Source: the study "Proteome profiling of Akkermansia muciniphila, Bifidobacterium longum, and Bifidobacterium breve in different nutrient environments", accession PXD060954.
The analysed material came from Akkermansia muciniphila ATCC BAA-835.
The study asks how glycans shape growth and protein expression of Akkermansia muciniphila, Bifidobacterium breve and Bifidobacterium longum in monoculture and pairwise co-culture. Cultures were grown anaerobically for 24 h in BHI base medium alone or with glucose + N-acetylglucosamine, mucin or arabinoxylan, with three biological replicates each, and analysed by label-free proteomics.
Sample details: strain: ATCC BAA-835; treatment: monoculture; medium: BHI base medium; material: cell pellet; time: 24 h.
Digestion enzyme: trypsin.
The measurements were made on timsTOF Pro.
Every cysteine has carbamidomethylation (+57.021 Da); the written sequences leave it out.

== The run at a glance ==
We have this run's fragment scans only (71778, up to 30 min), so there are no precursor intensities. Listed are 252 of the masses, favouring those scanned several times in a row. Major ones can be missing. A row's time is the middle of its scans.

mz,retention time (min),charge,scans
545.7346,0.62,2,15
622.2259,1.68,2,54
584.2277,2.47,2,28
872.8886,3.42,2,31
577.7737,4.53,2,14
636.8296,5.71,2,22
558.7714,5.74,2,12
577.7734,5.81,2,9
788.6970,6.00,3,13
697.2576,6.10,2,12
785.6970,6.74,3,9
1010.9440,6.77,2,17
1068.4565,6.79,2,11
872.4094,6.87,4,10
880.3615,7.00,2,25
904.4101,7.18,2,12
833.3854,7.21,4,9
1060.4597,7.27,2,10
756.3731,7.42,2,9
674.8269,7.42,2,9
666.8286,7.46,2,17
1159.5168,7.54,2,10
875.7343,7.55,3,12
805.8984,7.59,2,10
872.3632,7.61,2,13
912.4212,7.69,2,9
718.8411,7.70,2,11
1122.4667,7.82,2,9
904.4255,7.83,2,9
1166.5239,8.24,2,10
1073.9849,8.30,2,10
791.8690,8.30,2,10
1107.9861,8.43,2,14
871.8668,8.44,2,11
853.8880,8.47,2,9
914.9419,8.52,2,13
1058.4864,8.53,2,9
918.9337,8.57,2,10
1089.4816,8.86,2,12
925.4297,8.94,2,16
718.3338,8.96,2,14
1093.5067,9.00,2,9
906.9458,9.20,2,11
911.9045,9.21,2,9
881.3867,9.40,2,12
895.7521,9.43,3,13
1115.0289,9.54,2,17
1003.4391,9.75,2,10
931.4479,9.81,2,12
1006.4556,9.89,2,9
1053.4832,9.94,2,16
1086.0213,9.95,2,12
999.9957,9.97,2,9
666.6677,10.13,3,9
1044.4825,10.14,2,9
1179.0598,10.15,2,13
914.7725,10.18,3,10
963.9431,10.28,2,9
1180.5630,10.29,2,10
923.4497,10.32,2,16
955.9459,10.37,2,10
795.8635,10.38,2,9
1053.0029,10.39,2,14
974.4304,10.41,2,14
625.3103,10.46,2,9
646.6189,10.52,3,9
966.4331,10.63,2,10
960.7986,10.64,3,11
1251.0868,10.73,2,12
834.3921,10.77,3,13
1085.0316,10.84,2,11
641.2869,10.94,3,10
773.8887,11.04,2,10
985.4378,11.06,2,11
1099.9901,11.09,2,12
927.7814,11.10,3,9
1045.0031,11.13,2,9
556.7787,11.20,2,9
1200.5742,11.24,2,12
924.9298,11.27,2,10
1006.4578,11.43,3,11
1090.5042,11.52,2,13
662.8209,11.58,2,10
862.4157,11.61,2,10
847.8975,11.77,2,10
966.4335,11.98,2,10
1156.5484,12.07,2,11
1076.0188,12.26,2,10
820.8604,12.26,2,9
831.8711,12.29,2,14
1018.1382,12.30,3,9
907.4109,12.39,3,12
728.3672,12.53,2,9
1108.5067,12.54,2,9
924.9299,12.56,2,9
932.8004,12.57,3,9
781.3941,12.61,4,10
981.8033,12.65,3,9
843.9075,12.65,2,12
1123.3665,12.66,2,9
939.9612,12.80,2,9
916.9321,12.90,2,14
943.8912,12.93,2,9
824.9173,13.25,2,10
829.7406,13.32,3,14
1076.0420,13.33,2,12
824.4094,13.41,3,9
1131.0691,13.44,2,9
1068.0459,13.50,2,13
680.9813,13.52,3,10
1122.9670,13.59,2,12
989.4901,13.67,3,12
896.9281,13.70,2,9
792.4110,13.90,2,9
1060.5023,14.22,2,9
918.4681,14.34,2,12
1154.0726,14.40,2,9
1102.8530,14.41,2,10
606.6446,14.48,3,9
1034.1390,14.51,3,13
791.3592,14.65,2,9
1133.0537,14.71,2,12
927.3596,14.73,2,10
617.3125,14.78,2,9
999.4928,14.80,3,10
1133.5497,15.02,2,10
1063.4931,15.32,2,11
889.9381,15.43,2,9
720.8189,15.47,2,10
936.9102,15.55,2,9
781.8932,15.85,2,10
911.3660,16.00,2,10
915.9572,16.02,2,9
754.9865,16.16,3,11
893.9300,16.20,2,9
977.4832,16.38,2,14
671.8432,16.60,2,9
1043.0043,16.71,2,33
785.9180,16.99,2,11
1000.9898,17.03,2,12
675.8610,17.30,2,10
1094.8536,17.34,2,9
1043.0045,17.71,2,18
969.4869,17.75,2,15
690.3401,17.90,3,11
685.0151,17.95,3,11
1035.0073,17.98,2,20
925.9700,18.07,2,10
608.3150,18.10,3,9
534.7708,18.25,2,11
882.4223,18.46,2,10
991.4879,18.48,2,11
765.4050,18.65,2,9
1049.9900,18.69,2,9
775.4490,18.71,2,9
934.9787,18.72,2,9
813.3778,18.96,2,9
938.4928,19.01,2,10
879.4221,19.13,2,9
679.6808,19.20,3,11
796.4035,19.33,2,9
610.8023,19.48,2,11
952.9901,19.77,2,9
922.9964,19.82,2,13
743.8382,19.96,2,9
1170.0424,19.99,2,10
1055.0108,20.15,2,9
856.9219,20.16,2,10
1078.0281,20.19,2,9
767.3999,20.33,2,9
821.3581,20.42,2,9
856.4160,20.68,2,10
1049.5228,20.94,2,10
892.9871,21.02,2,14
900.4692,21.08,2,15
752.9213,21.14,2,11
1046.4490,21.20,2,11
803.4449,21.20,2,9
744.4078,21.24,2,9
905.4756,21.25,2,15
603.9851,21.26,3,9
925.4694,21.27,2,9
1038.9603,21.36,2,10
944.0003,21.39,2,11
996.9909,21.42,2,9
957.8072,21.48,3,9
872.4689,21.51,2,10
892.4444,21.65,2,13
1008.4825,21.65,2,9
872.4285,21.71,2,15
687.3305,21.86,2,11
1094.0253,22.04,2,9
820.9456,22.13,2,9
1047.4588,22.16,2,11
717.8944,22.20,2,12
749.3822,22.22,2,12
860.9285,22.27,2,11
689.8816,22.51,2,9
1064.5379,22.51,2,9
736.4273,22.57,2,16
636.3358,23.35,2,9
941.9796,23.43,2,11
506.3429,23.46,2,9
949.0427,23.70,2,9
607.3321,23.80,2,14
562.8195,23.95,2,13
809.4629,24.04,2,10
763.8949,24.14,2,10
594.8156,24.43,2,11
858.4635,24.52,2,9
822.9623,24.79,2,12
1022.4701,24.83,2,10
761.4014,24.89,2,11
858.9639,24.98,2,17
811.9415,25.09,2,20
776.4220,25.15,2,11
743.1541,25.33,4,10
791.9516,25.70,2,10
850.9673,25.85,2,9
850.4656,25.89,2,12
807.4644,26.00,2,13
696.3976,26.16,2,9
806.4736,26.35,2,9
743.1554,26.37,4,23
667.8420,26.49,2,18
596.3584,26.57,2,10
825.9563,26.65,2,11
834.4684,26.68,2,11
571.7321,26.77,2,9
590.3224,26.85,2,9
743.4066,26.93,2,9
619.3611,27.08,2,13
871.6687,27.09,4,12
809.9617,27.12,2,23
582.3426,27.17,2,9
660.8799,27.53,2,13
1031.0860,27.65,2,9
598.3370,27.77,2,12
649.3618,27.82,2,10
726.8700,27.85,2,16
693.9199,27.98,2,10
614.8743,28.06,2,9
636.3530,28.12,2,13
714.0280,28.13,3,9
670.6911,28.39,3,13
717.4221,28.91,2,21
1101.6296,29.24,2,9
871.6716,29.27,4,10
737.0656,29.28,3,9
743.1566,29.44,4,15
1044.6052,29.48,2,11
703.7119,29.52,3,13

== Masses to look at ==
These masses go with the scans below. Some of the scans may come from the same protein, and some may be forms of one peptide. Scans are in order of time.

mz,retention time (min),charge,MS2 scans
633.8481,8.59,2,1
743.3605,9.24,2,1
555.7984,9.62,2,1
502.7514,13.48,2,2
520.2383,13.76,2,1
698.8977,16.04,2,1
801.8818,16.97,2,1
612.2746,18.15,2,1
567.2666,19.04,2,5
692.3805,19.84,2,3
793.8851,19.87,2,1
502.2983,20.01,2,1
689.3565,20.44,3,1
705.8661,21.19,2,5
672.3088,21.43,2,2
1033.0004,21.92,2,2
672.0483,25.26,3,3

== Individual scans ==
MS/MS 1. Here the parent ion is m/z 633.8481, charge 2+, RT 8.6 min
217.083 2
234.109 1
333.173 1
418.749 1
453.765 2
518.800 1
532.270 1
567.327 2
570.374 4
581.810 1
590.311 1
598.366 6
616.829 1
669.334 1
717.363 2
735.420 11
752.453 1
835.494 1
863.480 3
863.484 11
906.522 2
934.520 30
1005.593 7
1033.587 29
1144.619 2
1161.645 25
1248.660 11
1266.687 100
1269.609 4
Ranking: {"RLQSIHQAVQS": 0.99}
Explained peaks: [(217.083, "y2-17"), (234.109, "y2"), (333.173, "y3"), (532.270, "y5"), (570.374, "a5"), (598.366, "b5"), (669.334, "y6"), (735.420, "b6"), (835.494, "a7"), (863.484, "b7"), (906.522, "a8"), (934.520, "b8"), (1005.593, "a9"), (1033.587, "b9"), (1144.619, "b10-17"), (1161.645, "b10"), (1266.687, "parent")]

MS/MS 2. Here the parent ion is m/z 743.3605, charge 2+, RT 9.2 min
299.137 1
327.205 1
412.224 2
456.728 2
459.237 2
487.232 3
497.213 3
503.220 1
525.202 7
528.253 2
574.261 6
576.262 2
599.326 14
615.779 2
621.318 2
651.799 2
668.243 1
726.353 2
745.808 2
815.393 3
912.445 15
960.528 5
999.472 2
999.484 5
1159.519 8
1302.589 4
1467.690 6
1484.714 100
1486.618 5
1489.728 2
Ranking: {"ALAACSPSEPQQAR": 0.90}
Explained peaks: [(327.205, "b4"), (456.728, "y8^2+"), (459.237, "a5"), (487.232, "b5"), (574.261, "b6"), (599.326, "y5"), (615.779, "y11^2+"), (815.393, "y7"), (912.445, "y8"), (999.484, "y9"), (1159.519, "y10")]

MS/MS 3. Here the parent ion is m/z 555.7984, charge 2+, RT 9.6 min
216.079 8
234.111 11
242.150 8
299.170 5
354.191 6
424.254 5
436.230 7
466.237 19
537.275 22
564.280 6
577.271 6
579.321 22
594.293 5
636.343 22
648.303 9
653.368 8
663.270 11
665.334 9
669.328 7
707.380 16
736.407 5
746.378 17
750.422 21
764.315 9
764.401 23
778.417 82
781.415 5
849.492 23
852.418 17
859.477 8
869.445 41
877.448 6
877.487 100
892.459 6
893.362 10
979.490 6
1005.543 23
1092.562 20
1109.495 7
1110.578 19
Relative to scan 1, the neutral mass is about 156.10 Da lighter. Shared peaks include that scan's y2 and y6. Shifted by that mass: that scan's b6 to 579.321 (b5 here), b7 to 707.380 (b6 here), b8 to 778.417 (b7 here), b9 to 877.487 (b8 here), b10 to 1005.543 (b9 here).
Ranking: {"LQSIHQAVQS": 0.99}
Explained peaks: [(234.111, "y2"), (242.150, "b2"), (299.170, "int(QAV)"), (354.191, "b6^2+"), (424.254, "b4-18"), (436.230, "int(HQAV)"), (466.237, "int(QSIH)"), (579.321, "b5"), (669.328, "y6"), (707.380, "b6"), (750.422, "a7"), (764.401, "y7-18"), (778.417, "b7"), (849.492, "a8"), (852.418, "y8-17"), (859.477, "b8-18"), (869.445, "y8"), (877.487, "b8"), (979.490, "y9-18"), (1005.543, "b9"), (1110.578, "parent")]

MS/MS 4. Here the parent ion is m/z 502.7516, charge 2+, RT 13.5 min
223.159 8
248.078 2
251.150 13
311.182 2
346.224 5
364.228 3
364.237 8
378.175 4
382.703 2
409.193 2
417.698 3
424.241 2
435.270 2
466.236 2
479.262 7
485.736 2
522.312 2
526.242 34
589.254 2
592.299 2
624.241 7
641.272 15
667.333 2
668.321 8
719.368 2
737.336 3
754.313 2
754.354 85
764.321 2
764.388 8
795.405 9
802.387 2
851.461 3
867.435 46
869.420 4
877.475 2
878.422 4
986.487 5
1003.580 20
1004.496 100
Ranking: {"HLLDMGYR": 0.99}
Explained peaks: [(223.159, "a2"), (251.150, "b2"), (346.224, "b3-18"), (364.237, "b3"), (378.175, "y3-17"), (479.262, "b4"), (526.242, "y4"), (592.299, "b5-18"), (624.241, "y5-17"), (641.272, "y5"), (667.333, "b6"), (737.336, "y6-17"), (754.354, "y6"), (867.435, "y7"), (1004.496, "parent")]

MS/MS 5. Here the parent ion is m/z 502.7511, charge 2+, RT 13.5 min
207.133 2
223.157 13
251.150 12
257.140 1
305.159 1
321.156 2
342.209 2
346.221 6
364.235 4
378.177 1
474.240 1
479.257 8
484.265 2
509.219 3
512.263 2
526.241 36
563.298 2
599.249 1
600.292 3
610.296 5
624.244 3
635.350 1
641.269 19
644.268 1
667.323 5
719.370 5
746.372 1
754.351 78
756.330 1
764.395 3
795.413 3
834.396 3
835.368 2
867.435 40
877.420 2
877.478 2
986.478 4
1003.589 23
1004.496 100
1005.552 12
Same precursor as scan 4 and at about the same time. The peaks in common include scan 4's b2, b3, b4, b6, y4, y5, y6 and y7.
Ranking: {"HLLDMGYR": 0.99}
Explained peaks: [(223.157, "a2"), (251.150, "b2"), (321.156, "y2-17"), (346.221, "b3-18"), (364.235, "b3"), (378.177, "y3-17"), (479.257, "b4"), (509.219, "y4-17"), (526.241, "y4"), (610.296, "b5"), (624.244, "y5-17"), (641.269, "y5"), (667.323, "b6"), (754.351, "y6"), (867.435, "y7"), (1004.496, "parent")]

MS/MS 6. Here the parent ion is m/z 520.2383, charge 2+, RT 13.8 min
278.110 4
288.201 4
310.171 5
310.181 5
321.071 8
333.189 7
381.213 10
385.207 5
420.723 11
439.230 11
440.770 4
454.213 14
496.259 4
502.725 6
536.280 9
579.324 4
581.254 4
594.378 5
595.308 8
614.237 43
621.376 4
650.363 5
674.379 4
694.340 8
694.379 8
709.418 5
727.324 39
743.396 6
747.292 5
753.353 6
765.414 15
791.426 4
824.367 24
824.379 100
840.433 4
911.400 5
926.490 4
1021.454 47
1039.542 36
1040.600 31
Ranking: {"QSPLCCFK": 0.99}
Explained peaks: [(454.213, "y3"), (614.237, "y4"), (727.324, "y5"), (824.379, "y6"), (911.400, "y7")]

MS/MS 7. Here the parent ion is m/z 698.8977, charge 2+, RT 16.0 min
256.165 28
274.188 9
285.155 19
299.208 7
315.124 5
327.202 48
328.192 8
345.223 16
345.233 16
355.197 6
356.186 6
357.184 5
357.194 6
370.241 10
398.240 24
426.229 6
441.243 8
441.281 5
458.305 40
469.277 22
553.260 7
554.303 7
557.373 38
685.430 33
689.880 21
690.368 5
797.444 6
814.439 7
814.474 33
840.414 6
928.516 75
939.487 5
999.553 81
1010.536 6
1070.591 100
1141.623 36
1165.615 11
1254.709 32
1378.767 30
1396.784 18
Ranking: {"AALAAANEQVLAVR": 0.99}
Explained peaks: [(256.165, "b3"), (274.188, "y2"), (299.208, "a4"), (327.202, "b4"), (328.192, "y3-17"), (345.223, "y3"), (370.241, "a5"), (398.240, "b5"), (441.281, "y4-17"), (458.305, "y4"), (469.277, "b6"), (557.373, "y5"), (685.430, "y6"), (689.880, "parent-18^2+"), (797.444, "y7-17"), (814.474, "y7"), (840.414, "b9"), (928.516, "y8"), (939.487, "b10"), (999.553, "y9"), (1070.591, "y10"), (1141.623, "y11"), (1254.709, "y12"), (1396.784, "parent")]

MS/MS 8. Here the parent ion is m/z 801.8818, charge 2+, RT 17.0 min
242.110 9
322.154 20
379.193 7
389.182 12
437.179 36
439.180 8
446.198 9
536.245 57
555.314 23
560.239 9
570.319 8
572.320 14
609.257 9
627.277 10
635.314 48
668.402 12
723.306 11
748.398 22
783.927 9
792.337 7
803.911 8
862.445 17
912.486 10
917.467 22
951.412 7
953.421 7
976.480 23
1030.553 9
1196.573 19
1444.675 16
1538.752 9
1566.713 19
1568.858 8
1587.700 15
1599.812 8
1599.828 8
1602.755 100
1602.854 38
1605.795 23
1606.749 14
Ranking: {"GTTFGYNNLVVDM[+15.9949]R": 0.99}
Explained peaks: [(242.110, "b3-18"), (322.154, "y2"), (389.182, "b4-18"), (437.179, "y3"), (446.198, "b5-18"), (536.245, "y4"), (609.257, "b6-18"), (627.277, "b6"), (635.314, "y5"), (723.306, "b7-18"), (748.398, "y6"), (862.445, "y7"), (912.486, "y8-64"), (951.412, "b9-17"), (976.480, "y8"), (1196.573, "y10"), (1444.675, "y12"), (1602.755, "parent")]

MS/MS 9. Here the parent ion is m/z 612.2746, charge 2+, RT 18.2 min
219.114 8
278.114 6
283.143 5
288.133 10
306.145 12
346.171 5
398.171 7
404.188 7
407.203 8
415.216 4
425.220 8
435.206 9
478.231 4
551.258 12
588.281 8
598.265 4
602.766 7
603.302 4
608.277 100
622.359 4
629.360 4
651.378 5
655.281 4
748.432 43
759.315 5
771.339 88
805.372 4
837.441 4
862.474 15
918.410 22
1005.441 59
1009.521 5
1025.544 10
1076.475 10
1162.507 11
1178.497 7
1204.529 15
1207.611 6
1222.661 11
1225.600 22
Ranking: {"FASFYGFNDR": 0.99}
Explained peaks: [(219.114, "b2"), (288.133, "b3-18"), (306.145, "b3"), (398.171, "int(SFY)"), (404.188, "y3"), (435.206, "b4-18"), (551.258, "y4"), (598.265, "b5-18"), (608.277, "y5"), (655.281, "b6-18"), (771.339, "y6"), (918.410, "y7"), (1005.441, "y8"), (1076.475, "y9")]

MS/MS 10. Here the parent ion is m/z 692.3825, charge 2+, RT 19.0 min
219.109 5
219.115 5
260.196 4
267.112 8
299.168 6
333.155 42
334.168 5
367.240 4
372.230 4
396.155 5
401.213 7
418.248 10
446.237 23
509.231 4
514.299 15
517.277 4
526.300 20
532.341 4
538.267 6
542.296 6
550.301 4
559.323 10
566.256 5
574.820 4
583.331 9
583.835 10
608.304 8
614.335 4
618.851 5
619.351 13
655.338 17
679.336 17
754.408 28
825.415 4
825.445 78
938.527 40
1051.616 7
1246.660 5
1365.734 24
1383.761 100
Ranking: {"FANLLAVEHELK": 0.99}
Explained peaks: [(219.115, "b2"), (260.196, "y2"), (299.168, "int(ANL)"), (333.155, "b3"), (418.248, "a4"), (446.237, "b4"), (509.231, "int(EHEL)"), (526.300, "y4"), (542.296, "b5-17"), (559.323, "b5"), (574.820, "y10-17^2+"), (583.331, "y10^2+"), (583.835, "y10^2+ 13C"), (618.851, "y11^2+"), (655.338, "y5"), (754.408, "y6"), (825.445, "y7"), (938.527, "y8"), (1051.616, "y9"), (1383.761, "parent")]

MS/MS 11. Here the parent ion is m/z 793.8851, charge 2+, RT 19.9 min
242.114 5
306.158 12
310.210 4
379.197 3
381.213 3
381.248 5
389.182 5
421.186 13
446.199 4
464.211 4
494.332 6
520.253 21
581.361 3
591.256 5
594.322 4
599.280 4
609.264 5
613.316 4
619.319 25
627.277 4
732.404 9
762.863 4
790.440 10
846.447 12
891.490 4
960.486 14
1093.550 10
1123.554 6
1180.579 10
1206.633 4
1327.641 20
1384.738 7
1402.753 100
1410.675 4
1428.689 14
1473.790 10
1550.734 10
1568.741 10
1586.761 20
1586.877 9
Relative to scan 8, this peptide measures about 15.99 Da lighter. The peaks in common include that scan's b6. Moved by the same mass: scan 8's y2 to 306.158, y3 to 421.186, y4 to 520.253, y5 to 619.319, y6 to 732.404.
Ranking: {"GTTFGYNNLVVDMR": 0.99}
Explained peaks: [(242.114, "b3-18"), (306.158, "y2"), (389.182, "b4-18"), (421.186, "y3"), (446.199, "b5-18"), (464.211, "b5"), (520.253, "y4"), (599.280, "a6"), (609.264, "b6-18"), (619.319, "y5"), (627.277, "b6"), (732.404, "y6"), (846.447, "y7"), (960.486, "y8"), (1123.554, "y9"), (1180.579, "y10"), (1327.641, "y11"), (1410.675, "y12-18"), (1428.689, "y12"), (1586.761, "parent")]
Probable second peptide in the scan: IAPVISDTPVNVSFK, 2+, precursor 793.94. Ions: y3 381.213, b4 381.248, b5 494.332, b6 581.361, y5 594.322, y7 790.440, y8 891.490, y10 1093.550, y11 1206.633, y13 1402.753, y14 1473.790

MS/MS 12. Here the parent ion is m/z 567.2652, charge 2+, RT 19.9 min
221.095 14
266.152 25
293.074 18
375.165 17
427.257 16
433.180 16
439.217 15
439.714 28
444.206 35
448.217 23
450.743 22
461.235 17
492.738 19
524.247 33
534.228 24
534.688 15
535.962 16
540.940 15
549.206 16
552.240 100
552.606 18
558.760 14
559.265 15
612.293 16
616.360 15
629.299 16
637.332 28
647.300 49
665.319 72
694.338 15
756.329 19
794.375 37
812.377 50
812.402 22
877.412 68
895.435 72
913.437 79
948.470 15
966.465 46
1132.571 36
Ranking: {"EGDIHIFTAM": 0.99}
Explained peaks: [(221.095, "y2"), (448.217, "b8-18^2+"), (492.738, "b9^2+"), (524.247, "a5"), (534.228, "b5-18"), (552.240, "b5"), (558.760, "parent-17^2+"), (559.265, "parent-17^2+ 13C"), (637.332, "a6"), (665.319, "b6"), (794.375, "b7-18"), (812.402, "b7"), (895.435, "b8-18"), (913.437, "b8"), (966.465, "b9-18")]

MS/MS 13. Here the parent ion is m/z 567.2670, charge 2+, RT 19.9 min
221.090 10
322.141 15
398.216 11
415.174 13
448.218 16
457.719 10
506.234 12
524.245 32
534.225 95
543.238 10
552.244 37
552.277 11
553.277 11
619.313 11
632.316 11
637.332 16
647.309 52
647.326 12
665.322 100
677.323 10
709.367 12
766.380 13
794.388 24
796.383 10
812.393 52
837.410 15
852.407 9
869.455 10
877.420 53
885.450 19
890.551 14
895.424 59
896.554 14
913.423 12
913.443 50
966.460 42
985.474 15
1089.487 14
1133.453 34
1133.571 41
The same precursor as scan 12 and at about the same time. The peaks in common include that scan's b5, b6, b7 and b8.
Ranking: {"EGDIHIFTAM": 0.99}
Explained peaks: [(322.141, "y3"), (398.216, "int(HIF)"), (415.174, "b4"), (448.218, "b8-18^2+"), (524.245, "a5"), (534.225, "b5-18"), (552.244, "b5"), (637.332, "a6"), (647.309, "b6-18"), (665.322, "b6"), (794.388, "b7-18"), (812.393, "b7"), (885.450, "a8"), (895.424, "b8-18"), (913.443, "b8"), (966.460, "b9-18")]

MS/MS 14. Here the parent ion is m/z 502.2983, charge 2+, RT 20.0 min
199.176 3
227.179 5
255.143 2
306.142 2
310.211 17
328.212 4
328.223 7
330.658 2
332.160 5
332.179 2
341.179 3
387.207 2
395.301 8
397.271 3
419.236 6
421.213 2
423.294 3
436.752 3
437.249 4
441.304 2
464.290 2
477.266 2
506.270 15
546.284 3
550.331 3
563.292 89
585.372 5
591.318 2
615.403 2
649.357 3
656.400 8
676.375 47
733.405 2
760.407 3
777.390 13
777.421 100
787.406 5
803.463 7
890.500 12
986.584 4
Ranking: {"LLTLGSFPR": 0.99}
Explained peaks: [(227.179, "b2"), (255.143, "y2-17"), (310.211, "b3-18"), (328.223, "b3"), (332.160, "int(SFP)"), (419.236, "y3"), (423.294, "b4-18"), (436.752, "y8-18^2+"), (437.249, "y8-17^2+"), (441.304, "b4"), (506.270, "y4"), (563.292, "y5"), (676.375, "y6"), (760.407, "y7-17"), (777.421, "y7"), (890.500, "y8")]

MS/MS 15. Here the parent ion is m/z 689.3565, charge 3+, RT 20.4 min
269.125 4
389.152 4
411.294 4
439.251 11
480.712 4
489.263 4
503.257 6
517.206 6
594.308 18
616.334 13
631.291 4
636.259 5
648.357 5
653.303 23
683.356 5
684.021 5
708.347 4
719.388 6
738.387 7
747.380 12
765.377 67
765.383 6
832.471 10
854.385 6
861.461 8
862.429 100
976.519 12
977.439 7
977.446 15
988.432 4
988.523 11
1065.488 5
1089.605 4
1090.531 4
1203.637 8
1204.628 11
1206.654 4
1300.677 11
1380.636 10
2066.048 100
Ranking: {"RADYFLPLLDPGNPAHNR": 0.99}
Explained peaks: [(269.125, "int(PGN)"), (439.251, "int(PLLD)"), (480.712, "y9-17^2+"), (594.308, "y5"), (653.303, "b5"), (683.356, "parent-18^3+"), (708.347, "y6"), (765.377, "y7"), (862.429, "y8"), (976.519, "b8"), (977.446, "y9"), (1089.605, "b9"), (1090.531, "y10"), (1203.637, "y11"), (1204.628, "b10"), (1300.677, "y12"), (2066.048, "parent")]
Probable second peptide in the scan: DLCQLMLADAAR, 2+, precursor 688.83. Ions: y5 503.257, b4 517.206, y7 747.380, y9 988.523

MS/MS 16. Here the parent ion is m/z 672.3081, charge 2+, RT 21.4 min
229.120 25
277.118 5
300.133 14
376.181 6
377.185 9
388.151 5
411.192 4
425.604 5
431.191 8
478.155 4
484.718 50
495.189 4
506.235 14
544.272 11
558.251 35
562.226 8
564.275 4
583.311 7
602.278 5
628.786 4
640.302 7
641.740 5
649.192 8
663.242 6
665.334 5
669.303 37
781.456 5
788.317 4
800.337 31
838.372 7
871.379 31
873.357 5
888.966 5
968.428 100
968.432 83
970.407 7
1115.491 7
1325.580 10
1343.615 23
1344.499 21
Ranking: {"LDFPAMYEAMR": 0.99}
Explained peaks: [(229.120, "b2"), (300.133, "int(PAM)"), (376.181, "b3"), (431.191, "int(DFPA)"), (484.718, "y8^2+"), (495.189, "int(AMYE)"), (506.235, "y4"), (544.272, "b5"), (558.251, "y9^2+"), (669.303, "y5"), (800.337, "y6"), (838.372, "b7"), (871.379, "y7"), (968.432, "y8"), (1115.491, "y9")]

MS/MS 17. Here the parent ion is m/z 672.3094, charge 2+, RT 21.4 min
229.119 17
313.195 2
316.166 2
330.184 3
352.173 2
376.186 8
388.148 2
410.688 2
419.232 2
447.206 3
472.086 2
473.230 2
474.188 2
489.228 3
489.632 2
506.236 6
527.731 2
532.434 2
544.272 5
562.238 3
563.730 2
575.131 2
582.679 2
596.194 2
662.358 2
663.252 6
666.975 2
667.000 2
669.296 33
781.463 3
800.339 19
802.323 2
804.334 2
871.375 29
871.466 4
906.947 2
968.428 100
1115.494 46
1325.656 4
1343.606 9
Same precursor as scan 16 and at about the same time. Recurring here: that scan's b3, b5, y4, y5, y6, y7, y8 and y9.
Ranking: {"LDFPAMYEAMR": 0.99}
Explained peaks: [(229.119, "b2"), (316.166, "int(FPA)"), (376.186, "b3"), (447.206, "int(FPAM)"), (506.236, "y4"), (544.272, "b5"), (669.296, "y5"), (800.339, "y6"), (871.375, "y7"), (968.428, "y8"), (1115.494, "y9"), (1343.606, "parent")]

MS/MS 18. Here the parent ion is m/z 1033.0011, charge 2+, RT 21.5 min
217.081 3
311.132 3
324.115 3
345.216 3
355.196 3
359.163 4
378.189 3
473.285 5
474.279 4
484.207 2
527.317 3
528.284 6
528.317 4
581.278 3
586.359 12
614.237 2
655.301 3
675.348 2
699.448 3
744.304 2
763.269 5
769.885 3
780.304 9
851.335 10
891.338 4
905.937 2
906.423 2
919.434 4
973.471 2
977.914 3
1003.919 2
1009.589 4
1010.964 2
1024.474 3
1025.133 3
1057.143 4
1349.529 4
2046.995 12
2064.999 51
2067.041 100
Ranking: {"QTEEEYAGMQQALLQLGR": 0.90}
Explained peaks: [(359.163, "b3"), (473.285, "y4"), (586.359, "y5"), (699.448, "y6"), (763.269, "b6-17"), (780.304, "b6"), (851.335, "b7"), (891.338, "b8-17"), (1009.589, "y9-17"), (1024.474, "parent-17^2+"), (1349.529, "b12-17"), (2064.999, "parent")]

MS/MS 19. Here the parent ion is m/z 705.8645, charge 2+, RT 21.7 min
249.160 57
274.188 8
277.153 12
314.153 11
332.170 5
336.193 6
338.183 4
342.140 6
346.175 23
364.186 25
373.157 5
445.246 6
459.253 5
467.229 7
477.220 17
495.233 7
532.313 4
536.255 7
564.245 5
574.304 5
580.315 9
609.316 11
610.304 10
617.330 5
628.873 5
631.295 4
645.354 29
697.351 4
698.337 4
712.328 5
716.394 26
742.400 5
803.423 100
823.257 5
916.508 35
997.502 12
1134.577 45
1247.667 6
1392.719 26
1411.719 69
Ranking: {"YLSMLSAEELVR": 0.99}
Explained peaks: [(249.160, "a2"), (274.188, "y2"), (277.153, "b2"), (336.193, "a3"), (346.175, "b3-18"), (364.186, "b3"), (445.246, "int(LSML)"), (467.229, "a4"), (477.220, "b4-18"), (495.233, "b4"), (645.354, "y5"), (697.351, "parent-17^2+"), (716.394, "y6"), (803.423, "y7"), (916.508, "y8"), (1134.577, "y10"), (1247.667, "y11")]

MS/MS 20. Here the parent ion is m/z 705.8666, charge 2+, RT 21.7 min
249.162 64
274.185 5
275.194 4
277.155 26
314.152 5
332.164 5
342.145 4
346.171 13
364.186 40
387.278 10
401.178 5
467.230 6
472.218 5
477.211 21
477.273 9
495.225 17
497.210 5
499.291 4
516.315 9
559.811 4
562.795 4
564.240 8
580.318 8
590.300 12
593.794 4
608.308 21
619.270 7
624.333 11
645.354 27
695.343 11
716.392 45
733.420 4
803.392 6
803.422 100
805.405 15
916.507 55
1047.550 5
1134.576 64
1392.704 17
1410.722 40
The same precursor as scan 19 and at about the same time. Recurring here: scan 19's b3, b4, y2, y5, y6, y7, y8 and y10.
Ranking: {"YLSMLSAEELVR": 0.99}
Explained peaks: [(249.162, "a2"), (274.185, "y2"), (277.155, "b2"), (314.152, "int(LSM-18)"), (332.164, "int(LSM)"), (346.171, "b3-18"), (364.186, "b3"), (387.278, "y3"), (467.230, "a4"), (477.211, "b4-18"), (495.225, "b4"), (499.291, "y4-17"), (516.315, "y4"), (580.318, "a5"), (590.300, "b5-18"), (608.308, "b5"), (624.333, "y11^2+"), (645.354, "y5"), (695.343, "b6"), (716.392, "y6"), (803.422, "y7"), (916.507, "y8"), (1047.550, "y9"), (1134.576, "y10"), (1410.722, "parent")]

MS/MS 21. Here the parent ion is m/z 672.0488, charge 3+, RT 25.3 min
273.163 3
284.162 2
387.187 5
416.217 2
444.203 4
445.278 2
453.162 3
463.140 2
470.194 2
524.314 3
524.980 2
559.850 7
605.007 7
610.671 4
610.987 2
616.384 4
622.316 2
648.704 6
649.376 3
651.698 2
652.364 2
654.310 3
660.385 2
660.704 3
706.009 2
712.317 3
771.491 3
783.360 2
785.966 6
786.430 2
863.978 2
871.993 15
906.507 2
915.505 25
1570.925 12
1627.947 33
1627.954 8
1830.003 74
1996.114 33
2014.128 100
Ranking: {"ALSDGPNQIPLHLLEGVLK": 0.90}
Explained peaks: [(387.187, "b4"), (444.203, "b5"), (559.850, "y10^2+"), (610.671, "y17^3+"), (616.384, "y11^2+"), (622.316, "b12^2+"), (771.491, "y7"), (783.360, "b8"), (785.966, "y14^2+"), (871.993, "y16^2+"), (906.507, "y17-18^2+"), (915.505, "y17^2+"), (1570.925, "y14"), (1627.954, "y15"), (1830.003, "y17"), (2014.128, "parent")]

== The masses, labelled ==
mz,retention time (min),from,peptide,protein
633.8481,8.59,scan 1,RLQSIHQAVQS,3-deoxy-8-phosphooctulonate synthase (B2UPX8)
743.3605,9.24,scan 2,ALAACSPSEPQQAR,Glycosyltransferase (B2UQP1)
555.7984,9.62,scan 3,LQSIHQAVQS,3-deoxy-8-phosphooctulonate synthase (B2UPX8)
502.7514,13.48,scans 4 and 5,HLLDMGYR,Glycosyltransferase (B2UQP1)
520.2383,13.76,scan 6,QSPLCCFK,Glycosyltransferase (B2UQP1)
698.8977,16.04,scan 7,AALAAANEQVLAVR,Protein serine/threonine phosphatase (B2UPH6)
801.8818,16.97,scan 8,GTTFGYNNLVVDM[+15.9949]R,3-deoxy-8-phosphooctulonate synthase (B2UPX8)
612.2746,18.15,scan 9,FASFYGFNDR,Glycosyltransferase (B2UQP1)
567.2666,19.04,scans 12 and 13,EGDIHIFTAM,Glycosyltransferase (B2UQP1)
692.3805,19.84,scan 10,FANLLAVEHELK,Glycosyltransferase (B2UQP1)
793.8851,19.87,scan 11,GTTFGYNNLVVDMR,3-deoxy-8-phosphooctulonate synthase (B2UPX8)
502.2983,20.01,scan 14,LLTLGSFPR,Glycosyltransferase (B2UQP1)
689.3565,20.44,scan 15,RADYFLPLLDPGNPAHNR,Glycosyltransferase (B2UQP1)
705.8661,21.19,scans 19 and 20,YLSMLSAEELVR,Protein serine/threonine phosphatase (B2UPH6)
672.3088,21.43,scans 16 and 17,LDFPAMYEAMR,Glycosyltransferase (B2UQP1)
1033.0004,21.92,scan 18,QTEEEYAGMQQALLQLGR,Glycosyltransferase (B2UQP1)
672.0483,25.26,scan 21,ALSDGPNQIPLHLLEGVLK,3-deoxy-8-phosphooctulonate synthase (B2UPX8)

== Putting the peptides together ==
- Scans 1, 3, 8, 11 and 21: 4 peptides of 3-deoxy-8-phosphooctulonate synthase (Amuc_0676, B2UPX8). These scans cover residues 165-178 and 242-271 of its 271 residues.
- Scans 2, 4, 5, 6, 9, 10, 12, 13, 14, 15, 16, 17 and 18: 10 peptides of Glycosyltransferase (Amuc_0944, B2UQP1). These scans cover residues 76-83, 95-112, 156-167, 183-191, 272-300, 326-335, 355-372 and 385-398 of its 399 residues.
- Scans 7, 19 and 20: 2 peptides of Protein serine/threonine phosphatase (Amuc_0616, B2UPH6). These scans cover residues 83-96 and 221-232 of its 259 residues.